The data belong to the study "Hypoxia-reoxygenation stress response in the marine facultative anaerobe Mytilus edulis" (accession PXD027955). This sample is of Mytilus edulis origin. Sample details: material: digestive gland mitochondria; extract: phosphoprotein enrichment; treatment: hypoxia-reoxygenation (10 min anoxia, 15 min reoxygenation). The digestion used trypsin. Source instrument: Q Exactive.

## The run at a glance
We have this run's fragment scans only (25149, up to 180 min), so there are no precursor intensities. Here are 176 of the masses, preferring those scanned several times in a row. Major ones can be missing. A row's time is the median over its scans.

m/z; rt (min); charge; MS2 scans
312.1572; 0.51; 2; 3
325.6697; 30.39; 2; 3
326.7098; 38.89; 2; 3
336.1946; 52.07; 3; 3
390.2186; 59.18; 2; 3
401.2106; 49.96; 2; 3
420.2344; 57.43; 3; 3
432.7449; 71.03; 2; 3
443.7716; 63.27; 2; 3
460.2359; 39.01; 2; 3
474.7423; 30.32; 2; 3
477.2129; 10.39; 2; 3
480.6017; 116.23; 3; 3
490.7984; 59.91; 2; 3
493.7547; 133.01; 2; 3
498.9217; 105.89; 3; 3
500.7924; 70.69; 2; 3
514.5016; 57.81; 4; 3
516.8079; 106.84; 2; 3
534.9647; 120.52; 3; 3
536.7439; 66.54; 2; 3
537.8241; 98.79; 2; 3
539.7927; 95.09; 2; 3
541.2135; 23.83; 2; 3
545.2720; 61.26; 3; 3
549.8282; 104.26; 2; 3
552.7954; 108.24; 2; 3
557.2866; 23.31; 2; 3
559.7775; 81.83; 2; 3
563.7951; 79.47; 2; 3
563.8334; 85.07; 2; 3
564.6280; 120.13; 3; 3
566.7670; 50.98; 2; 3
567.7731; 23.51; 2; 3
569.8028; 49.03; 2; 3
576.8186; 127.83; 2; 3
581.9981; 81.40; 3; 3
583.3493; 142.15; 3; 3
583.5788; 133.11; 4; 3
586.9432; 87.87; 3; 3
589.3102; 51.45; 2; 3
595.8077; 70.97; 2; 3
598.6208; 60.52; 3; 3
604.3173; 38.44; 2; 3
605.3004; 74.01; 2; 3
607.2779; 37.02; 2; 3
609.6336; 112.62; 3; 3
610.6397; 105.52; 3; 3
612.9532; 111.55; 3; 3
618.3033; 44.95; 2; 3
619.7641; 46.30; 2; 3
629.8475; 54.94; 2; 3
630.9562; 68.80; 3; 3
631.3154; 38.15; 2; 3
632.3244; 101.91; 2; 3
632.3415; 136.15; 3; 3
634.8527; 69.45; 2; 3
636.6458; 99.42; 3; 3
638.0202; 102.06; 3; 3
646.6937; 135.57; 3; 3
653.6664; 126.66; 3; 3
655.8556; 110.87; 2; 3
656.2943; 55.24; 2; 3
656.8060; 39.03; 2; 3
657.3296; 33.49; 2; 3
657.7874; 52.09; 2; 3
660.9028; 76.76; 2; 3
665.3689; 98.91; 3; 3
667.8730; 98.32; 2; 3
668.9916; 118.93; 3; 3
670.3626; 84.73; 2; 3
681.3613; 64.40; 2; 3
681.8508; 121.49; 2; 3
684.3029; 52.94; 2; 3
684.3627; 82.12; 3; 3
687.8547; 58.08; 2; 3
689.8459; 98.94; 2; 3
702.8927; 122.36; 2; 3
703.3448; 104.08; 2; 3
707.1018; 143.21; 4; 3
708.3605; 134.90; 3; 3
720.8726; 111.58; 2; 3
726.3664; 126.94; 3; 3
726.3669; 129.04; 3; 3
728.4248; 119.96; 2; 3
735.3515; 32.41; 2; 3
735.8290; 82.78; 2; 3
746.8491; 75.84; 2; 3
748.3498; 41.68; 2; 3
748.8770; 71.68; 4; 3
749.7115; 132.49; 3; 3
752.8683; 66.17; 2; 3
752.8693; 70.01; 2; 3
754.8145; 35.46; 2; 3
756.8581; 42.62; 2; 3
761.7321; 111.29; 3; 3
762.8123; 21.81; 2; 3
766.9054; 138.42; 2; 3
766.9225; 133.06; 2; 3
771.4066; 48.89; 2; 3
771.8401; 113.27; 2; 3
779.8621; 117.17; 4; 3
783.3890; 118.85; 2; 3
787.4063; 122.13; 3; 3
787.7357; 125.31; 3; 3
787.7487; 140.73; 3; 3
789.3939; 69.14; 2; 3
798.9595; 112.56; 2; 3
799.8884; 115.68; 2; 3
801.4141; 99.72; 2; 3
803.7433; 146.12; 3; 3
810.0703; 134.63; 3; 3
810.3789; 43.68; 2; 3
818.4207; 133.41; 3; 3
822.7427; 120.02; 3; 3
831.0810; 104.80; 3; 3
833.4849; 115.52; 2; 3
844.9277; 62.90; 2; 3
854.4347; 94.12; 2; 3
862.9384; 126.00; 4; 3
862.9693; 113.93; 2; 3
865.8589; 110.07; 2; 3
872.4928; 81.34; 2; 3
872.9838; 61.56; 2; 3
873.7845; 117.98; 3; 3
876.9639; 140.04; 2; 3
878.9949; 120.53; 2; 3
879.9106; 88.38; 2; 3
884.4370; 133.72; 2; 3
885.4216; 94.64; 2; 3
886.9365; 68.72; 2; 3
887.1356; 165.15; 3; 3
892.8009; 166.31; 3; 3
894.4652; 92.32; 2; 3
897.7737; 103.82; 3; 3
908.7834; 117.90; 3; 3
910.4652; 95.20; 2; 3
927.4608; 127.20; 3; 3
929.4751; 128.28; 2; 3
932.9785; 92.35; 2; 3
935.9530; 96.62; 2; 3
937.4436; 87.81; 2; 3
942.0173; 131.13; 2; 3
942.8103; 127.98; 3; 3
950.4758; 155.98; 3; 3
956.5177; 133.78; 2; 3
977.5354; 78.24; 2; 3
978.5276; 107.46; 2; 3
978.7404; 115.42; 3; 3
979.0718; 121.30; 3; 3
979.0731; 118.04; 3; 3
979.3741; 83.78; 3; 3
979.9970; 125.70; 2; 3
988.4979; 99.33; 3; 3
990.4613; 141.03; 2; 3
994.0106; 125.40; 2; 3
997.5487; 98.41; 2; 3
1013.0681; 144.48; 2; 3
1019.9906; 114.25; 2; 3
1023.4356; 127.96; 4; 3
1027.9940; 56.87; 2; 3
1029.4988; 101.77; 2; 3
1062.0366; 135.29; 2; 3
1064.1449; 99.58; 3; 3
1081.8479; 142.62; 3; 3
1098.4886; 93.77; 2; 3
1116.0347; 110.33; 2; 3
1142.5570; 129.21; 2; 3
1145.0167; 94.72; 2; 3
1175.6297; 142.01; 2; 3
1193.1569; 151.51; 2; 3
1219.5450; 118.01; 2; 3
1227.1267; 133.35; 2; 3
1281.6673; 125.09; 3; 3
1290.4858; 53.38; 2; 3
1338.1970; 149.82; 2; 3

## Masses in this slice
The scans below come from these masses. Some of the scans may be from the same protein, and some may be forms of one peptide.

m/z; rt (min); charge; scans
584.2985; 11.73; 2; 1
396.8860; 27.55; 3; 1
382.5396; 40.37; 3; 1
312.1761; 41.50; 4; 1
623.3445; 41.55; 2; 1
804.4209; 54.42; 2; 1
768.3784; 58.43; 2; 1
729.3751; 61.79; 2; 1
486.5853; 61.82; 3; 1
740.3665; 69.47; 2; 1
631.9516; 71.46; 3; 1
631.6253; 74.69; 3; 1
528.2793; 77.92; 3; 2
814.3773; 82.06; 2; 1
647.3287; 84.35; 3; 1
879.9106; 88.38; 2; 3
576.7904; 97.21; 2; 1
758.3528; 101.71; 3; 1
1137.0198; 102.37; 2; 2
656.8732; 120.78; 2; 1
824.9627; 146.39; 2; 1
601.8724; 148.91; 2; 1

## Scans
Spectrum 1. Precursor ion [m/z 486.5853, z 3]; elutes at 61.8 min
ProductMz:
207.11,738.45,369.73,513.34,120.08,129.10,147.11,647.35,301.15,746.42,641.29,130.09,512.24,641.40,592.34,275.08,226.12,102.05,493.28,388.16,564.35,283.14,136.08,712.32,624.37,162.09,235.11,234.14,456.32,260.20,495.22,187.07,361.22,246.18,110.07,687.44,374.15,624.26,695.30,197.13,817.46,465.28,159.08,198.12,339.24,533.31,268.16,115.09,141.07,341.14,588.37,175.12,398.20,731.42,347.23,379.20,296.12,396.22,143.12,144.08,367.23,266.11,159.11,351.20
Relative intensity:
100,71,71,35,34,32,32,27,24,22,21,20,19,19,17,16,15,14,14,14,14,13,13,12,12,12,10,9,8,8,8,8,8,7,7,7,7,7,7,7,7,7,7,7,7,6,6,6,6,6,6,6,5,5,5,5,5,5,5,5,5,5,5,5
Peak labels: 147.11 y1, 260.20 y2, 533.31 y4, 647.35 y5, 746.42 y6, 817.46 y7, 301.15 b3, 398.20 b4, 512.24 b5, 641.29 b6, 712.32 b7, 129.10 y1-18, 130.09 y1-17, 283.14 b3-18, 495.22 b5-17, 624.26 b6-17, 695.30 b7-17, 341.14 internal PNE, 374.15 internal VNC[Carbamidomethyl], 388.16 internal NC[Carbamidomethyl]L, 102.05 immonium E
Assignment: KGDPNEAVNC[Carbamidomethyl]LLK
Confidence in the match: 0.99
Protein: NAPA (MEDL_7155, A0A8S3Q9Q9)

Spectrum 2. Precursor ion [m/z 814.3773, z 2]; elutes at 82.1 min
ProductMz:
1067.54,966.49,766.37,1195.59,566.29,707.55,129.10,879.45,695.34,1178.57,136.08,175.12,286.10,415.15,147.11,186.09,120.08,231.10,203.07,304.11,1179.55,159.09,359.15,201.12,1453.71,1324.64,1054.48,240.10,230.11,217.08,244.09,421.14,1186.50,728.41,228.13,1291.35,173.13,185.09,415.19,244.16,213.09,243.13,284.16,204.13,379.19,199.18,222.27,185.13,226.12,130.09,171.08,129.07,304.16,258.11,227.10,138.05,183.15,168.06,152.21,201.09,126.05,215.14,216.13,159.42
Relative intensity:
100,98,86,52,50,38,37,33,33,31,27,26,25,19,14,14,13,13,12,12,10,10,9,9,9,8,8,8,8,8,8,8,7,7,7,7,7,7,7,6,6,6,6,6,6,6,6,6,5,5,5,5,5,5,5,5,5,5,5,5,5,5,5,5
Peak labels: 175.12 y1, 304.16 y2, 566.29 y4, 695.34 y5, 766.37 y6, 879.45 y7, 966.49 y8, 1067.54 y9, 1195.59 y10, 1324.64 y11, 203.07 b2, 304.11 b3, 1178.57 y10-17, 286.10 b3-18, 415.15 b4-18, 173.13 internal SL-28, 185.13 internal LA, 201.09 internal AE, 201.12 internal SL, 213.09 internal TE-18, 217.08 internal DT, 230.11 internal QT, 231.10 internal TE, 240.10 internal EQ-18, 258.11 internal EQ, 359.15 internal TEQ, 136.08 immonium Y
Assignment: SDTEQTSLAEYVER
Confidence in the match: 0.99
Protein: HSP90B (MEDL_30224, A0A8S3SEB5)

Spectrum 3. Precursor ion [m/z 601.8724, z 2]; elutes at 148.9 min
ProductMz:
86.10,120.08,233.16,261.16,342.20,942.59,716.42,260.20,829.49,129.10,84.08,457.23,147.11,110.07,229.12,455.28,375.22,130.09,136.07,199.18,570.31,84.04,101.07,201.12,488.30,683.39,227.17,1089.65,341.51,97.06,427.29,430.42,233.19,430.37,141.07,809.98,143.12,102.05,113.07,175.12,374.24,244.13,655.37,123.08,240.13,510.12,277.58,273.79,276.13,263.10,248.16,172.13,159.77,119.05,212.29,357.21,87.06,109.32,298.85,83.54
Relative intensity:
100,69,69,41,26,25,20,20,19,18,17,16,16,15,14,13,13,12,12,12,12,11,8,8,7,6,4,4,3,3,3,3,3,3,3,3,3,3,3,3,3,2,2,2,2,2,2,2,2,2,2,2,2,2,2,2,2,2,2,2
Peak labels: 147.11 y1, 260.20 y2, 375.22 y3, 488.30 y4, 716.42 y6, 829.49 y7, 942.59 y8, 1089.65 y9, 261.16 b2, 374.24 b3, 129.10 y1-18, 130.09 y1-17, 357.21 y3-18, 233.16 a2, 199.18 internal II-28, 201.12 internal ID-28, 227.17 internal II, 229.12 internal ID, 342.20 internal IID, 455.28 internal IIDL, 457.23 internal DLID, 84.08 immonium K-17, 86.10 immonium L/I, 120.08 immonium F
Assignment: LFIIDLIDIK
Confidence in the match: 0.99
Protein: ALOX5 (MEDL_18743, A0A8S3RGS5)

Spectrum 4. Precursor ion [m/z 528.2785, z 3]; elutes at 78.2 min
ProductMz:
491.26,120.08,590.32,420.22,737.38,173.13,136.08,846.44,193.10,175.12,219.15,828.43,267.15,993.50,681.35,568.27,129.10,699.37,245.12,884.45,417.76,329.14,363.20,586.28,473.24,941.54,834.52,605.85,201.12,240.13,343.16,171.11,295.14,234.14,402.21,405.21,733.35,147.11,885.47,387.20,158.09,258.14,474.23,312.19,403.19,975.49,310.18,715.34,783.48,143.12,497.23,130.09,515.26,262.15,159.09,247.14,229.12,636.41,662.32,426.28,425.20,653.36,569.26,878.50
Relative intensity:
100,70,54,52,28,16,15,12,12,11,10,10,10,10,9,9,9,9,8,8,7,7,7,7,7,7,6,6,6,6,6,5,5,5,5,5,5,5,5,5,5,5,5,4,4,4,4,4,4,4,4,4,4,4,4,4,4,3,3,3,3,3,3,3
Peak labels: 175.12 y1, 262.15 y2, 363.20 y3, 420.22 y4, 491.26 y5, 590.32 y6, 737.38 y7, 884.45 y8, 258.14 b2, 586.28 b5, 699.37 b6, 846.44 b7, 993.50 b8, 158.09 y1-17, 245.12 y2-17, 402.21 y4-18, 403.19 y4-17, 473.24 y5-18, 474.23 y5-17, 240.13 b2-18, 497.23 b4-18, 568.27 b5-18, 681.35 b6-18, 828.43 b7-18, 975.49 b8-18, 143.12 internal VA-28, 171.11 internal VA, 219.15 internal FV-28, 247.14 internal FV, 267.15 internal FF-28, 295.14 internal FF, 329.14 internal QEA, 120.08 immonium F
Assignment: EKQEAIFFVAGTSR
Confidence in the match: 0.99
Protein: HSP90B (MEDL_30224, A0A8S3SEB5)

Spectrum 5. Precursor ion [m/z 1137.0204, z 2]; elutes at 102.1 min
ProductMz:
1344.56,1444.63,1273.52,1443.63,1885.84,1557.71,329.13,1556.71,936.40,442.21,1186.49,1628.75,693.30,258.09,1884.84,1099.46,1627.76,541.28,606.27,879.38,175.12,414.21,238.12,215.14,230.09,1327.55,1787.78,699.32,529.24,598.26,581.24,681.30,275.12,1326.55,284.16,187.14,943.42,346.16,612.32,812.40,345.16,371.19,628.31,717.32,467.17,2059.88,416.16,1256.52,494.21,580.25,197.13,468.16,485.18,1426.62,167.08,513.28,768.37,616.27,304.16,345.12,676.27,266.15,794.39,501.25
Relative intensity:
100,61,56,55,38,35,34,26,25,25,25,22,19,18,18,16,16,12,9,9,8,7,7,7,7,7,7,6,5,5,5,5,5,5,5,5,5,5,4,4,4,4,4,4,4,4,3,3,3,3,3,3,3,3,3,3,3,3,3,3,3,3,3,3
Peak labels: 175.12 y1, 304.16 y2, 606.27 y5, 693.30 y6, 879.38 y7, 936.40 y8, 1099.46 y9, 1186.49 y10, 1273.52 y11, 1344.56 y12, 1443.63 y13, 1556.71 y14, 1627.76 y15, 1787.78 y16, 1884.84 y17, 215.14 b2, 717.32 b7, 676.27 y6-17, 1326.55 y12-18, 197.13 b2-18, 284.16 b3-18, 371.19 b4-18, 812.40 b8-18, 187.14 a2, 230.09 internal PC[Carbamidomethyl]-28, 258.09 internal PC[Carbamidomethyl], 329.13 internal PC[Carbamidomethyl]A, 345.12 internal SPC[Carbamidomethyl], 345.16 internal C[Carbamidomethyl]AL, 416.16 internal SPC[Carbamidomethyl]A, 442.21 internal PC[Carbamidomethyl]AL, 494.21 internal SYGW, 541.28 internal PC[Carbamidomethyl]ALV, 612.32 internal PC[Carbamidomethyl]ALVA, 1327.55 y12-18+i, 1444.63 y13+i, 1557.71 y14+i, 1628.75 y15+i, 1885.84 y17+i
Assignment: LTSSPC[Carbamidomethyl]ALVASSYGWSGNMER
Confidence in the match: 0.99
Protein: HSP90B (MEDL_30224, A0A8S3SEB5)

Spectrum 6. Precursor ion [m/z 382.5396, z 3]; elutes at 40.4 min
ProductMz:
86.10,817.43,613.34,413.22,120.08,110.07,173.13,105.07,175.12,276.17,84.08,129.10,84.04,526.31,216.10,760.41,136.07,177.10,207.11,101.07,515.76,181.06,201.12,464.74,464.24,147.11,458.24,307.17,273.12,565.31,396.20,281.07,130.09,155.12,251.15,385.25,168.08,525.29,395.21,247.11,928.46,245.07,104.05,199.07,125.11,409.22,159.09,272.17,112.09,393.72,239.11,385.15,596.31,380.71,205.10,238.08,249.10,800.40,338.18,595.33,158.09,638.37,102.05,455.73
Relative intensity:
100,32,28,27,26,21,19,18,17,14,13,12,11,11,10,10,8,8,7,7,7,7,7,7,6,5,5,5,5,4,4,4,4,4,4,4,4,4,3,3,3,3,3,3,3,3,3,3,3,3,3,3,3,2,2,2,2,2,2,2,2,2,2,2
Peak labels: 175.12 y1, 276.17 y2, 413.22 y3, 207.11 y3(2+), 526.31 y4, 613.34 y5, 307.17 y5(2+), 760.41 y6, 380.71 y6(2+), 817.43 y7, 409.22 y7(2+), 201.12 b2, 158.09 y1-17, 395.21 y3-18, 396.20 y3-17, 595.33 y5-18, 596.31 y5-17, 800.40 y7-17, 928.46 y8-17, 464.24 y8-18(2+), 464.74 y8-17(2+), 173.13 a2, 177.10 internal GF-28, 205.10 internal GF, 216.10 internal SQ, 239.11 internal HT, 251.15 internal IH, 273.12 internal SQG, 338.18 internal SIH, 84.04 immonium Q-17, 86.10 immonium L/I, 101.07 immonium Q, 110.07 immonium H, 112.09 immonium R-17, 120.08 immonium F
Assignment: LSQGFSIHTR
Confidence in the match: 0.99
Protein: Proteasome subunit beta (MEDL_14740, A0A8S3QZD1)

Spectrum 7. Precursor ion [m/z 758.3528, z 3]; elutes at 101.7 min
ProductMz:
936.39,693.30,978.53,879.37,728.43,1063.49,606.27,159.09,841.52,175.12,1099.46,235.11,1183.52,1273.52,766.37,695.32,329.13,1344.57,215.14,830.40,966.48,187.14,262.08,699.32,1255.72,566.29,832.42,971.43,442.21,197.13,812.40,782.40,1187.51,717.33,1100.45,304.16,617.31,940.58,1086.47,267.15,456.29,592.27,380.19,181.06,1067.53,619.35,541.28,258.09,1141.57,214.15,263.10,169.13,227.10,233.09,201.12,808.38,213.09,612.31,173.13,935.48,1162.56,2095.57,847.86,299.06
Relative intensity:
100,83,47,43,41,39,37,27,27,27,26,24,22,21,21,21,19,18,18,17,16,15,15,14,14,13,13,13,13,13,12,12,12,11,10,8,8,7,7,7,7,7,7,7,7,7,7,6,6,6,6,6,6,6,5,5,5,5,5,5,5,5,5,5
The same neutral mass as scan 5, at another charge and at about the same time. The peaks in common include scan 5's y2, y5, y6, y7, y8, y9, y11 and y12.
Peak labels: 175.12 y1, 304.16 y2, 606.27 y5, 693.30 y6, 879.37 y7, 936.39 y8, 1099.46 y9, 1273.52 y11, 1344.57 y12, 215.14 b2, 717.33 b7, 830.40 b8, 197.13 b2-18, 699.32 b7-18, 812.40 b8-18, 187.14 a2, 258.09 internal PC[Carbamidomethyl], 329.13 internal PC[Carbamidomethyl]A, 442.21 internal PC[Carbamidomethyl]AL, 541.28 internal PC[Carbamidomethyl]ALV, 159.09 immonium W
Assignment: LTSSPC[Carbamidomethyl]ALVASSYGWSGNMER
Confidence in the match: 0.99
Protein: HSP90B (MEDL_30224, A0A8S3SEB5)

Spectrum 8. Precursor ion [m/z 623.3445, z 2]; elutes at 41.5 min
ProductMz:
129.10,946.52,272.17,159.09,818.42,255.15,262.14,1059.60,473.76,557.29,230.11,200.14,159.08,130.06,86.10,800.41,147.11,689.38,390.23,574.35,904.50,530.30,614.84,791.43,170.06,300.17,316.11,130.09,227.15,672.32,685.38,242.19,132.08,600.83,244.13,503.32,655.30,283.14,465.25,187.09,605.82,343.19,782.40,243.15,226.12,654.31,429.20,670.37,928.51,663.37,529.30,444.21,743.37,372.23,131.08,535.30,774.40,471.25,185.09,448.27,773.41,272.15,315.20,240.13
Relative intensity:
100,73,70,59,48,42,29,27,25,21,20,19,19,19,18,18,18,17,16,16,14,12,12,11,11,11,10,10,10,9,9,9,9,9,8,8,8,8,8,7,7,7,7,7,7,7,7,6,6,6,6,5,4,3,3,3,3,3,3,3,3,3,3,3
Peak labels: 147.11 y1, 262.14 y2, 390.23 y3, 503.32 y4, 574.35 y5, 689.38 y6, 818.42 y7, 946.52 y8, 473.76 y8(2+), 1059.60 y9, 530.30 y9(2+), 300.17 b2, 743.37 b6, 129.10 y1-18, 130.09 y1-17, 244.13 y2-18, 372.23 y3-18, 800.41 y7-18, 928.51 y8-18, 465.25 y8-17(2+), 655.30 b5-17, 272.17 a2, 614.84 precursor-17(2+), 242.19 internal LK, 316.11 internal EDA, 429.20 internal EDAL, 444.21 internal KEDA, 86.10 immonium L/I, 159.09 immonium W
Assignment: WLKEDALKDK
Confidence in the match: 0.99
Protein: HSP90B (MEDL_30224, A0A8S3SEB5)
Apparently also in the isolation window: SAALIQQSTTVK [z=2] - 159.08 b2, 230.11 b3, 343.19 b4, 448.27 y4, 535.30 y5, 663.37 y6, 791.43 y7, 904.50 y8

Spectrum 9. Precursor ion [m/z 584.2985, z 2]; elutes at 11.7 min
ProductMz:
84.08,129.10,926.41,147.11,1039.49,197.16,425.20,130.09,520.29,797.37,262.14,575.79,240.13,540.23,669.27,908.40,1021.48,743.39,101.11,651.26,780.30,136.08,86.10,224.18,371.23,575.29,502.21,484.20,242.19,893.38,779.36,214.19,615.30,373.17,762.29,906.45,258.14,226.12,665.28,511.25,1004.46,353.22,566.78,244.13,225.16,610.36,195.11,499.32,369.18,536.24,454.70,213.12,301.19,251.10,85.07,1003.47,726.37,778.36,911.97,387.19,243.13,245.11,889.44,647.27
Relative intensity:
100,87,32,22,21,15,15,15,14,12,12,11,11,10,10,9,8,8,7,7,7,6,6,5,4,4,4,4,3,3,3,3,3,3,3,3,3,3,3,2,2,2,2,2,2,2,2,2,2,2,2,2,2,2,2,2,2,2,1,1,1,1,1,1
Peak labels: 147.11 y1, 262.14 y2, 425.20 y3, 540.23 y4, 669.27 y5, 797.37 y6, 926.41 y7, 1039.49 y8, 242.19 b2, 371.23 b3, 499.32 b4, 743.39 b6, 906.45 b7, 1021.48 b8, 511.25 b8(2+), 129.10 y1-18, 130.09 y1-17, 244.13 y2-18, 245.11 y2-17, 651.26 y5-18, 779.36 y6-18, 908.40 y7-18, 454.70 y7-18(2+), 224.18 b2-18, 225.16 b2-17, 353.22 b3-18, 610.36 b5-18, 726.37 b6-17, 1003.47 b8-18, 1004.46 b8-17, 101.11 a1, 214.19 a2, 575.29 precursor-18(2+), 575.79 precursor-17(2+), 240.13 internal EK-18, 243.13 internal IE, 258.14 internal EK, 369.18 internal EKE-18, 373.17 internal KED, 387.19 internal EKE, 502.21 internal EKED, 536.24 internal KEDY, 84.08 immonium K-17, 86.10 immonium L/I, 136.08 immonium Y
Assignment: KIEKEDYDK
Confidence in the match: 0.99
Protein: HSP90B (MEDL_30224, A0A8S3SEB5)

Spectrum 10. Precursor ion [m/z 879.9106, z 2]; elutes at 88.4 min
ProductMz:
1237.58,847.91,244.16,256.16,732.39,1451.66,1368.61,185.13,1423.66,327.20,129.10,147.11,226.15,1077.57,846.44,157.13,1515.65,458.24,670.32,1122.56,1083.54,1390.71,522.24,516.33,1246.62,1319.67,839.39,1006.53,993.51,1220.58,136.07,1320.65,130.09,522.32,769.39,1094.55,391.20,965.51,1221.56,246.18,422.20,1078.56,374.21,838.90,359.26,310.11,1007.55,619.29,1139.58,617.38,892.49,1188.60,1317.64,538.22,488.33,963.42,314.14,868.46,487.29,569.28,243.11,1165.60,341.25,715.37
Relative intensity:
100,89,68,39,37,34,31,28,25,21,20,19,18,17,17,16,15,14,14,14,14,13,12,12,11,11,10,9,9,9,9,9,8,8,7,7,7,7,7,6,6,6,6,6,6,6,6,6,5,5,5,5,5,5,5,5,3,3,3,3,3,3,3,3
Peak labels: 147.11 y1, 244.16 y2, 391.20 y3, 522.24 y4, 516.33 b4, 617.38 b5, 732.39 b6, 846.44 b7, 993.51 b8, 1122.56 b9, 1237.58 b10, 619.29 b10(2+), 1368.61 b11, 1515.65 b12, 129.10 y1-18, 130.09 y1-17, 226.15 y2-18, 327.20 y3-64, 458.24 y4-64, 963.42 y8-64, 715.37 b6-17, 1451.66 b12-64, 488.33 a4, 965.51 a8, 1094.55 a9, 847.91 precursor-64(2+)
Assignment: RVFITDNFEDMM[Oxidation]PK
Confidence in the match: 0.99
Protein: HSP90B (MEDL_30224, A0A8S3SEB5)

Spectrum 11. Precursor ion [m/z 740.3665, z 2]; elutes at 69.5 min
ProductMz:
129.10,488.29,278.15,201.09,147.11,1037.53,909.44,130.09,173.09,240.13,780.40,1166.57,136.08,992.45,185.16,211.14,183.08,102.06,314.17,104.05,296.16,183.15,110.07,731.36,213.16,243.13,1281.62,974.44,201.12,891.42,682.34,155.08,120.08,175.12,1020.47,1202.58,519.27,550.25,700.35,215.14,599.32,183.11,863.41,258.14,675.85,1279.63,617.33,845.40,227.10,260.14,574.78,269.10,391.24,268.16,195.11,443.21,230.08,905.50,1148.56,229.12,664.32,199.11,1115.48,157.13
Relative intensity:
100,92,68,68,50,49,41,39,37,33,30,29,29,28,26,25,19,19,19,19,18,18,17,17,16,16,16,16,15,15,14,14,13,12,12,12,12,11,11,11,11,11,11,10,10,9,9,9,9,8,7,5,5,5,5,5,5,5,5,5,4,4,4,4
Peak labels: 147.11 y1, 278.15 y2, 391.24 y3, 488.29 y4, 617.33 y5, 780.40 y6, 909.44 y7, 1037.53 y8, 519.27 y8(2+), 1166.57 y9, 675.85 y11(2+), 201.09 b2, 314.17 b3, 443.21 b4, 700.35 b6, 863.41 b7, 992.45 b8, 1202.58 b10, 129.10 y1-18, 130.09 y1-17, 260.14 y2-18, 599.32 y5-18, 891.42 y7-18, 1148.56 y9-18, 574.78 y9-18(2+), 183.08 b2-18, 296.16 b3-18, 682.34 b6-18, 845.40 b7-18, 974.44 b8-18, 102.06 a1, 173.09 a2, 731.36 precursor-18(2+), 183.15 internal PL-28, 199.11 internal EP-28, 211.14 internal PL, 215.14 internal LE-28, 227.10 internal EP, 240.13 internal EK-18, 243.13 internal LE, 258.14 internal EK, 550.25 internal EKEY, 104.05 immonium M, 136.08 immonium Y
Assignment: EALEKEYEPLMK
Confidence in the match: 0.90
Protein: HSP90B (MEDL_30224, A0A8S3SEB5)

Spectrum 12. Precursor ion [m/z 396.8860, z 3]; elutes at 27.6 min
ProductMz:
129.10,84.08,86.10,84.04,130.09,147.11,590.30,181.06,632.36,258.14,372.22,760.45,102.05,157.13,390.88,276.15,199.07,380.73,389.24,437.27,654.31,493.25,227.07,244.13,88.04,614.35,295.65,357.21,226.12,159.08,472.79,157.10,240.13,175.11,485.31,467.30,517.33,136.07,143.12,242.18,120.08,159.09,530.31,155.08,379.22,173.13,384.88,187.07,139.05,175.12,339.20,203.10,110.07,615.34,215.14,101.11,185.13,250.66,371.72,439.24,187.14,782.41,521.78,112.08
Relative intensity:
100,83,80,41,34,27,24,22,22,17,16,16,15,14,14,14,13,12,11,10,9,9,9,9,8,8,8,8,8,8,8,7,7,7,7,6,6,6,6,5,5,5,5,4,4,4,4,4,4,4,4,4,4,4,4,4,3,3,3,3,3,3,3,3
Peak labels: 147.11 y1, 276.15 y2, 389.24 y3, 517.33 y4, 632.36 y5, 760.45 y6, 380.73 y6(2+), 437.27 y7(2+), 472.79 y8(2+), 530.31 y9(2+), 521.78 b9(2+), 129.10 y1-18, 130.09 y1-17, 258.14 y2-18, 250.66 y4-17(2+), 614.35 y5-18, 371.72 y6-18(2+), 227.07 b2-18, 654.31 b6-18, 782.41 b7-18, 102.05 a1, 390.88 precursor-18(3+), 157.13 internal AL-28, 159.08 internal DA-28, 185.13 internal AL, 187.07 internal DA, 242.18 internal LK, 244.13 internal KD, 357.21 internal LKD, 372.22 internal KDK, 485.31 internal LKDK, 84.04 immonium E-18, 84.08 immonium K-17, 86.10 immonium L/I, 88.04 immonium D, 101.11 immonium K
Assignment: EDALKDKIEK
Confidence in the match: 0.99
Protein: HSP90B (MEDL_30224, A0A8S3SEB5)

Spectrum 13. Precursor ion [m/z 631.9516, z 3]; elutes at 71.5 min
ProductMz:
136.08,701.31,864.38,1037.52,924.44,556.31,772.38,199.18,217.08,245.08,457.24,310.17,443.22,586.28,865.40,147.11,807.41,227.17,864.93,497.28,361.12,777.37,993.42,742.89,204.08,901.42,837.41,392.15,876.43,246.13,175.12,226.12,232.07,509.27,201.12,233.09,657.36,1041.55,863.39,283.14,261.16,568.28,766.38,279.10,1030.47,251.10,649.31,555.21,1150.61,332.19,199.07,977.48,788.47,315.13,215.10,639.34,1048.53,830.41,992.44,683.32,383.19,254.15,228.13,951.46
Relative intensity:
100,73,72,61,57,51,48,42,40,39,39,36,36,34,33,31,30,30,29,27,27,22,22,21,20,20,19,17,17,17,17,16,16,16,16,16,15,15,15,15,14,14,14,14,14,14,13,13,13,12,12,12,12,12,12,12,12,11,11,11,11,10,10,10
Peak labels: 147.11 y1, 310.17 y2, 457.24 y3, 586.28 y4, 701.31 y5, 864.38 y6, 993.42 y7, 443.22 b4, 556.31 b5, 657.36 b6, 772.38 b7, 901.42 b8, 1030.47 b9, 568.28 y4-18, 639.34 b6-18, 315.13 internal QAD, 555.21 internal YN[Deamidated]EF, 136.08 immonium Y
Assignment: KQADITDEEYN[Deamidated]EFYK
Confidence in the match: 0.99
Protein: HSP90B (MEDL_30224, A0A8S3SEB5)

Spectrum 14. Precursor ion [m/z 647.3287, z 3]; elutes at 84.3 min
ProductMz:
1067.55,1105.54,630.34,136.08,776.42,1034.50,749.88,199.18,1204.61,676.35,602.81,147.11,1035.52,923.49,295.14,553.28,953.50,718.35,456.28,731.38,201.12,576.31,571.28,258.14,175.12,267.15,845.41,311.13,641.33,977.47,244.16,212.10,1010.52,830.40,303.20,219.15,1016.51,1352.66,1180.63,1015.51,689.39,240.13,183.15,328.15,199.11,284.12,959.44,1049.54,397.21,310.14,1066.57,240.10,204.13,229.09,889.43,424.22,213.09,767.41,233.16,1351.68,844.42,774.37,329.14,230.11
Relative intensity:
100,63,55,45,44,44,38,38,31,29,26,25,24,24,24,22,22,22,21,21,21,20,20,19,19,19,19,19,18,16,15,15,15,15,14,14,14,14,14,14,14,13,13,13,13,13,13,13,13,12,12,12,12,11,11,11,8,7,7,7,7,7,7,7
Peak labels: 147.11 y1, 977.47 y8, 1034.50 y9, 1105.54 y10, 553.28 y10(2+), 1204.61 y11, 602.81 y11(2+), 1351.68 y12, 676.35 y12(2+), 749.88 y13(2+), 329.14 b3, 258.14 y2-18, 1016.51 y9-18, 240.10 b2-18, 311.13 b3-18, 424.22 b4-18, 571.28 b5-18, 718.35 b6-18, 889.43 b8-17, 774.37 b14-18(2+), 230.11 a2, 641.33 precursor-18(3+)
Assignment: QEAIFFVAGTSREEVEK
Confidence in the match: 0.90
Protein: HSP90B (MEDL_30224, A0A8S3SEB5)

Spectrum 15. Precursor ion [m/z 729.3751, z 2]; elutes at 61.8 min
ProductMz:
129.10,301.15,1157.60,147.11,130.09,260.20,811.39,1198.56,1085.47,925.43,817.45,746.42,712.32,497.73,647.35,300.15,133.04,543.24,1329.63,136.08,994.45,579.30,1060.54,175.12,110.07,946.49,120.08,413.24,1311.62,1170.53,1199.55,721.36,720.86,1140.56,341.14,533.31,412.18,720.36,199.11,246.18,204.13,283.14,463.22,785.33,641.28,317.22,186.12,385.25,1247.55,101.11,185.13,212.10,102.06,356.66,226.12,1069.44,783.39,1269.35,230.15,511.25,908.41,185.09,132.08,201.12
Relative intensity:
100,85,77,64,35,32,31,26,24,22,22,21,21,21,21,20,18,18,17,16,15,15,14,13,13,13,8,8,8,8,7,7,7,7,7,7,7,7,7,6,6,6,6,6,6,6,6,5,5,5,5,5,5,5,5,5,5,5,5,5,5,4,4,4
Same neutral mass as scan 1, in a different charge state and at about the same time. The peaks in common include scan 1's b6, b7, y1, y2, y4, y5, y6 and y7.
Peak labels: 147.11 y1, 260.20 y2, 533.31 y4, 647.35 y5, 746.42 y6, 817.45 y7, 946.49 y8, 1060.54 y9, 1157.60 y10, 579.30 y10(2+), 1329.63 y12, 186.12 b2, 301.15 b3, 641.28 b6, 712.32 b7, 356.66 b7(2+), 811.39 b8, 925.43 b9, 463.22 b9(2+), 1085.47 b10, 543.24 b10(2+), 1198.56 b11, 1311.62 b12, 129.10 y1-18, 130.09 y1-17, 1140.56 y10-17, 283.14 b3-18, 908.41 b9-17, 101.11 a1, 720.36 precursor-18(2+), 720.86 precursor-17(2+), 212.10 internal PN, 300.15 internal EAV, 341.14 internal PNE, 412.18 internal PNEA, 511.25 internal PNEAV, 102.06 immonium E, 133.04 immonium C(cam), 721.36 precursor-17(2+)+i
Assignment: KGDPNEAVNC[Carbamidomethyl]LLK
Confidence in the match: 0.99
Protein: NAPA (MEDL_7155, A0A8S3Q9Q9)

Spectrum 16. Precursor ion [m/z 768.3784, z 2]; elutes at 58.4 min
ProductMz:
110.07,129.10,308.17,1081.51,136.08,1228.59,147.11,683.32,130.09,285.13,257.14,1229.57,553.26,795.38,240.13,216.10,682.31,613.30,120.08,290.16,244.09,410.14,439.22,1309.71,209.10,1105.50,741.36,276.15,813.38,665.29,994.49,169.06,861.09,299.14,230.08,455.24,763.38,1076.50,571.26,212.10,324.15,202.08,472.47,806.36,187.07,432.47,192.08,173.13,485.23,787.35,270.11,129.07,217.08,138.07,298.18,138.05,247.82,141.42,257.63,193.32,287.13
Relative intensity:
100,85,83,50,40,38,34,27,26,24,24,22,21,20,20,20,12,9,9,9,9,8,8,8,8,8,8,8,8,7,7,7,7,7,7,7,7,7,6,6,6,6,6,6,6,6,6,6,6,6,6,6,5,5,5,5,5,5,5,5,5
Peak labels: 147.11 y1, 276.15 y2, 439.22 y3, 553.26 y4, 682.31 y5, 795.38 y6, 994.49 y8, 1081.51 y9, 1228.59 y10, 683.32 y11(2+), 308.17 b3, 455.24 b4, 741.36 b7, 129.10 y1-18, 130.09 y1-17, 290.16 b3-18, 209.10 internal AH, 216.10 internal EN-28, 244.09 internal EN, 257.14 internal HF-28, 285.13 internal HF, 287.13 internal SAQ, 485.23 internal QLEN, 110.07 immonium H, 120.08 immonium F, 136.08 immonium Y
Assignment: VAHFSAQLENYEK
Confidence in the match: 0.99
Protein: NAPA (MEDL_7155, A0A8S3Q9Q9)

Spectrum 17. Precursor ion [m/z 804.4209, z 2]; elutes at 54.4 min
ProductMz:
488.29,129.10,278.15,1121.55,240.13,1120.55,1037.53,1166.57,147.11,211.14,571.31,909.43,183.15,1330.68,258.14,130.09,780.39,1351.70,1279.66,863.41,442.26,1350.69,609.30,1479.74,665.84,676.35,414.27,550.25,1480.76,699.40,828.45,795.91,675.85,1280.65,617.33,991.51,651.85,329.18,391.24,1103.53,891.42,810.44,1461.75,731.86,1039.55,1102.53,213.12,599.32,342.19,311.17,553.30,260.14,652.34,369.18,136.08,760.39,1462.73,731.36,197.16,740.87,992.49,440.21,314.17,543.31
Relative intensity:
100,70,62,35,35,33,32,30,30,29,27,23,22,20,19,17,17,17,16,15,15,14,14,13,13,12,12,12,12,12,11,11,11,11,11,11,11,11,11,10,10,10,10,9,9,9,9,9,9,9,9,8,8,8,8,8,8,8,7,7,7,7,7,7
Against scan 11, this peptide measures about 128.11 Da heavier. Shared peaks include that scan's y3, y4, y5, y6, y7, y8, y9 and y11(2+). Shifted by that mass: scan 11's b4 to 571.31 (b5 here), b6 to 828.45 (b7 here), b7 to 991.51 (b8 here), b8 to 1120.55 (b9 here), b10 to 1330.68 (b11 here).
Peak labels: 147.11 y1, 278.15 y2, 391.24 y3, 488.29 y4, 617.33 y5, 780.39 y6, 909.43 y7, 1037.53 y8, 1166.57 y9, 1279.66 y10, 1350.69 y11, 675.85 y11(2+), 1479.74 y12, 258.14 b2, 329.18 b3, 442.26 b4, 571.31 b5, 699.40 b6, 828.45 b7, 991.51 b8, 1120.55 b9, 609.30 b10(2+), 1330.68 b11, 665.84 b11(2+), 731.36 b12(2+), 129.10 y1-18, 130.09 y1-17, 260.14 y2-18, 599.32 y5-18, 891.42 y7-18, 731.86 y12-17(2+), 240.13 b2-18, 311.17 b3-18, 553.30 b5-18, 810.44 b7-18, 1102.53 b9-18, 1103.53 b9-17, 414.27 a4, 543.31 a5, 795.91 precursor-17(2+), 183.15 internal PL-28, 211.14 internal PL, 314.17 internal EAL, 342.19 internal PLM, 550.25 internal EKEY, 136.08 immonium Y, 676.35 y11(2+)+i, 1121.55 b9+i, 1351.70 y11+i
Assignment: KEALEKEYEPLMK
Confidence in the match: 0.99
Protein: HSP90B (MEDL_30224, A0A8S3SEB5)

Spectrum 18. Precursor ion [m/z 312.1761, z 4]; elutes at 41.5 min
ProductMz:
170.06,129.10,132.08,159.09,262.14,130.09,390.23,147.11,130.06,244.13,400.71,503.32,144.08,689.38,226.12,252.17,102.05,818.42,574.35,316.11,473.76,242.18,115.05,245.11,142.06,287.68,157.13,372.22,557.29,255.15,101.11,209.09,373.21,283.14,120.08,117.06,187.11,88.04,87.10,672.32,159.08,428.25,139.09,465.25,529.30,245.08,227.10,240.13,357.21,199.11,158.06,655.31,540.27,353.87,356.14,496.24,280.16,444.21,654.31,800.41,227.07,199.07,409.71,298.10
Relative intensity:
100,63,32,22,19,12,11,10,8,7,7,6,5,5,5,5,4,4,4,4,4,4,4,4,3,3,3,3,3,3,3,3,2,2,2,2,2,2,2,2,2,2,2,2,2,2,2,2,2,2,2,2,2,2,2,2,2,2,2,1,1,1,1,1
Same neutral mass as scan 8, in a different charge state and at about the same time. Recurring here: scan 8's y1, y2, y3, y4, y5, y6, y7 and y8(2+).
Peak labels: 147.11 y1, 262.14 y2, 390.23 y3, 503.32 y4, 574.35 y5, 287.68 y5(2+), 689.38 y6, 818.42 y7, 409.71 y7(2+), 473.76 y8(2+), 353.87 y9(3+), 129.10 y1-18, 130.09 y1-17, 244.13 y2-18, 245.11 y2-17, 372.22 y3-18, 373.21 y3-17, 187.11 y3-17(2+), 800.41 y7-18, 400.71 y7-18(2+), 465.25 y8-17(2+), 540.27 b4-17, 655.31 b5-17, 298.10 internal EDA-18, 316.11 internal EDA, 357.21 internal LKD, 428.25 internal DALK, 444.21 internal KEDA, 88.04 immonium D, 101.11 immonium K, 102.05 immonium E, 159.09 immonium W
Assignment: WLKEDALKDK
Confidence in the match: 0.99
Protein: HSP90B (MEDL_30224, A0A8S3SEB5)

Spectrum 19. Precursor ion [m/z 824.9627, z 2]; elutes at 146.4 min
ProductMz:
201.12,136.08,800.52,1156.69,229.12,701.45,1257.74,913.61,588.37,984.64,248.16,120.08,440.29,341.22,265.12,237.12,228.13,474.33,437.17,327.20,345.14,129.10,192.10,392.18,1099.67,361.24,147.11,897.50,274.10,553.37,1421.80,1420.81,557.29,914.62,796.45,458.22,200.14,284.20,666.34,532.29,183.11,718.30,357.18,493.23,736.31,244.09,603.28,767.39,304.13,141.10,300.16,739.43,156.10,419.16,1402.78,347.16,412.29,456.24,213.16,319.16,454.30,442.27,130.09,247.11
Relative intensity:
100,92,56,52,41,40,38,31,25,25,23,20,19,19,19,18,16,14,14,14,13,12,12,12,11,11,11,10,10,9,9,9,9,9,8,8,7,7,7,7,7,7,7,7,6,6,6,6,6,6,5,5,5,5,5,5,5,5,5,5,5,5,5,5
Peak labels: 147.11 y1, 248.16 y2, 361.24 y3, 474.33 y4, 588.37 y5, 701.45 y6, 800.52 y7, 913.61 y8, 984.64 y9, 1099.67 y10, 1156.69 y11, 1257.74 y12, 1420.81 y13, 229.12 b2, 392.18 b3, 493.23 b4, 736.31 b7, 129.10 y1-18, 130.09 y1-17, 1402.78 y13-18, 718.30 b7-18, 201.12 a2, 200.14 internal LN-28, 213.16 internal IV, 228.13 internal LN, 237.12 internal YT-28, 244.09 internal GDA, 247.11 internal YT-18, 265.12 internal YT, 274.10 internal TGD, 284.20 internal AIV, 300.16 internal DAI, 327.20 internal VLN, 341.22 internal LNL, 345.14 internal TGDA, 357.18 internal GDAI, 437.17 internal YTGD, 440.29 internal IVLN, 442.27 internal NLIT, 454.30 internal LNLI, 136.08 immonium Y
Assignment: DIYTGDAIVLNLITK
Confidence in the match: 0.99
Protein: Proteasome subunit beta (MEDL_14740, A0A8S3QZD1)

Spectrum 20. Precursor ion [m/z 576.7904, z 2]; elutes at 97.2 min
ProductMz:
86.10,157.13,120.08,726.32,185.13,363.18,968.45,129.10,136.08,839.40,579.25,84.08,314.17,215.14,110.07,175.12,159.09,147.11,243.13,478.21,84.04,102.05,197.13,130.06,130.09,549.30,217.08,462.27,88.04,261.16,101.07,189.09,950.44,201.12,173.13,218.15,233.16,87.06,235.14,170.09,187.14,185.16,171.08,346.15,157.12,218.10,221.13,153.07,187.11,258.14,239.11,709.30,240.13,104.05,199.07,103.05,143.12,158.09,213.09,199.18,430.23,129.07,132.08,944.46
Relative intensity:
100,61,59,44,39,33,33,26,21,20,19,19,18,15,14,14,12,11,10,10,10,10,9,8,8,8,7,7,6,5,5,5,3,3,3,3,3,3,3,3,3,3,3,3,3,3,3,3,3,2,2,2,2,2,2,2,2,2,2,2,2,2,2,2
Peak labels: 175.12 y1, 363.18 y3, 478.21 y4, 579.25 y5, 726.32 y6, 839.40 y7, 968.45 y8, 185.13 b2, 314.17 b3, 158.09 y1-17, 709.30 y6-17, 950.44 y8-18, 157.13 a2, 189.09 internal TD-28, 199.07 internal TD-18, 215.14 internal IE-28, 217.08 internal TD, 233.16 internal IF-28, 243.13 internal IE, 261.16 internal IF, 84.04 immonium E-18, 86.10 immonium L/I, 88.04 immonium D, 102.05 immonium E, 104.05 immonium M, 120.08 immonium F
Assignment: AIEIFTDMGR
Confidence in the match: 0.99
Protein: NAPA (MEDL_7155, A0A8S3Q9Q9)

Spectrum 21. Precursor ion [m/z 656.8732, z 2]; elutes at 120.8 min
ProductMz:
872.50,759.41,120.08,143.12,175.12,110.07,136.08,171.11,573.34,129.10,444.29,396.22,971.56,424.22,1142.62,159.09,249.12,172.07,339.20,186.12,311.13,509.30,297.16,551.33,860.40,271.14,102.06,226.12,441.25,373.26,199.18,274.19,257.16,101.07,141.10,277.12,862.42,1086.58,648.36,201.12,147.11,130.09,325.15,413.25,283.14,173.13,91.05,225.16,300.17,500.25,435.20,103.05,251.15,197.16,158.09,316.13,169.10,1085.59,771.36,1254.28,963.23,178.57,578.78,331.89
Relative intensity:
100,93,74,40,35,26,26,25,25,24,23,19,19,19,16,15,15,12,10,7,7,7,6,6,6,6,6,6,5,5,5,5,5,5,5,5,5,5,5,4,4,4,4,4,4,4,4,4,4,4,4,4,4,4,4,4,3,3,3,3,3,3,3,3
Peak labels: 175.12 y1, 274.19 y2, 373.26 y3, 444.29 y4, 573.34 y5, 759.41 y6, 872.50 y7, 971.56 y8, 1085.59 y9, 1142.62 y10, 171.11 b2, 441.25 b5, 158.09 y1-17, 257.16 y2-17, 325.15 b4-17, 424.22 b5-17, 143.12 a2, 413.25 a5, 648.36 precursor-17(2+), 172.07 internal GN, 271.14 internal GNV, 300.17 internal LW, 316.13 internal WE, 500.25 internal LWEA, 102.06 immonium E, 159.09 immonium W
Assignment: GLGNVLWEAVVR
Confidence in the match: 0.99
Protein: FARP2 (MEDL_32697, A0A8S3SGU1)

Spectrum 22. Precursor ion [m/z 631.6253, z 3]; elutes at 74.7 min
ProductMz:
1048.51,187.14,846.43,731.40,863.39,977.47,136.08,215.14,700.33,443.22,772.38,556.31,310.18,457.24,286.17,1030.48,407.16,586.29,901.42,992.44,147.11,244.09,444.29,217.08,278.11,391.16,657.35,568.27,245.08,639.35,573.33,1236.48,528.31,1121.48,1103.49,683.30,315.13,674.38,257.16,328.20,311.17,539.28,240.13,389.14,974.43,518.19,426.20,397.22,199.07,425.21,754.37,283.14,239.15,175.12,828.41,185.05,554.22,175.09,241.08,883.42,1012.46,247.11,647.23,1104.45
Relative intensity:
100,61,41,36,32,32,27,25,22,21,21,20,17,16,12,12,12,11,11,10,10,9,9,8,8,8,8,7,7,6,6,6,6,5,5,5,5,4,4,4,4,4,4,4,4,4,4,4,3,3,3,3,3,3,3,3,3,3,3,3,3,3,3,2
Compared with scan 13, this peptide measures about 0.98 Da lighter. Shared peaks include that scan's b6, b7, b8, b9, y1, y2, y3 and y4. Shifted by that mass: that scan's y5 to 700.33, y6 to 863.39, y7 to 992.44.
Peak labels: 147.11 y1, 310.18 y2, 457.24 y3, 586.29 y4, 700.33 y5, 863.39 y6, 992.44 y7, 1121.48 y8, 257.16 b2, 328.20 b3, 443.22 b4, 556.31 b5, 657.35 b6, 772.38 b7, 901.42 b8, 1030.48 b9, 568.27 y4-18, 683.30 y5-17, 974.43 y7-18, 1104.45 y8-17, 239.15 b2-18, 240.13 b2-17, 311.17 b3-17, 425.21 b4-18, 426.20 b4-17, 539.28 b5-17, 639.35 b6-18, 754.37 b7-18, 883.42 b8-18, 1012.46 b9-18, 528.31 a5, 187.14 internal IT-28, 199.07 internal TD-18, 215.14 internal IT, 217.08 internal TD, 244.09 internal NE, 245.08 internal DE, 278.11 internal YN, 315.13 internal QAD, 389.14 internal EYN-18, 391.16 internal NEF, 407.16 internal EYN, 554.22 internal YNEF, 136.08 immonium Y
Assignment: KQADITDEEYNEFYK
Confidence in the match: 0.99
Protein: HSP90B (MEDL_30224, A0A8S3SEB5)

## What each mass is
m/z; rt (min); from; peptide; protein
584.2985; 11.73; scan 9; KIEKEDYDK; HSP90B (A0A8S3SEB5)
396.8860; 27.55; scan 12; EDALKDKIEK; HSP90B (A0A8S3SEB5)
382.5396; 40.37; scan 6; LSQGFSIHTR; Proteasome subunit beta (A0A8S3QZD1)
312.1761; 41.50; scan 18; WLKEDALKDK; HSP90B (A0A8S3SEB5)
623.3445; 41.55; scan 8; WLKEDALKDK; HSP90B (A0A8S3SEB5)
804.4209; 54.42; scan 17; KEALEKEYEPLMK; HSP90B (A0A8S3SEB5)
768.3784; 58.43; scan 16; VAHFSAQLENYEK; NAPA (A0A8S3Q9Q9)
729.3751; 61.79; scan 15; KGDPNEAVNC[Carbamidomethyl]LLK; NAPA (A0A8S3Q9Q9)
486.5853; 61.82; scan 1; KGDPNEAVNC[Carbamidomethyl]LLK; NAPA (A0A8S3Q9Q9)
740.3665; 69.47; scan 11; EALEKEYEPLMK; HSP90B (A0A8S3SEB5)
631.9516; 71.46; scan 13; KQADITDEEYN[Deamidated]EFYK; HSP90B (A0A8S3SEB5)
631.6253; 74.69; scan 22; KQADITDEEYNEFYK; HSP90B (A0A8S3SEB5)
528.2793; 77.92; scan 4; EKQEAIFFVAGTSR; HSP90B (A0A8S3SEB5)
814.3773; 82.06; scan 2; SDTEQTSLAEYVER; HSP90B (A0A8S3SEB5)
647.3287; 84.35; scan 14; QEAIFFVAGTSREEVEK; HSP90B (A0A8S3SEB5)
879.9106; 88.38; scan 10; RVFITDNFEDMM[Oxidation]PK; HSP90B (A0A8S3SEB5)
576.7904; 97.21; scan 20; AIEIFTDMGR; NAPA (A0A8S3Q9Q9)
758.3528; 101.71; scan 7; LTSSPC[Carbamidomethyl]ALVASSYGWSGNMER; HSP90B (A0A8S3SEB5)
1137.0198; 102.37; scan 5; LTSSPC[Carbamidomethyl]ALVASSYGWSGNMER; HSP90B (A0A8S3SEB5)
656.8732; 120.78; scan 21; GLGNVLWEAVVR; FARP2 (A0A8S3SGU1)
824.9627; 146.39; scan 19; DIYTGDAIVLNLITK; Proteasome subunit beta (A0A8S3QZD1)
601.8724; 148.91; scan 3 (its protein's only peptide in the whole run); LFIIDLIDIK; ALOX5 (A0A8S3RGS5) (rests on one peptide)

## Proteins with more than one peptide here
- Scans 1, 15, 16 and 20: 3 peptides of NAPA (MEDL_7155, A0A8S3Q9Q9). These scans cover residues 89-111 and 163-175 of its 288 residues.
- Scans 2, 4, 5, 7, 8, 9, 10, 11, 12, 13, 14, 17, 18 and 22: 11 peptides of HSP90B (MEDL_30224, A0A8S3SEB5). These scans cover residues 11-25, 79-92, 138-146, 180-193, 196-214, 271-296 and 303-323 of its 430 residues.
- Scans 6 and 19: 2 peptides of Proteasome subunit beta (MEDL_14740, A0A8S3QZD1). These scans cover residues 49-58 and 206-220 of its 233 residues.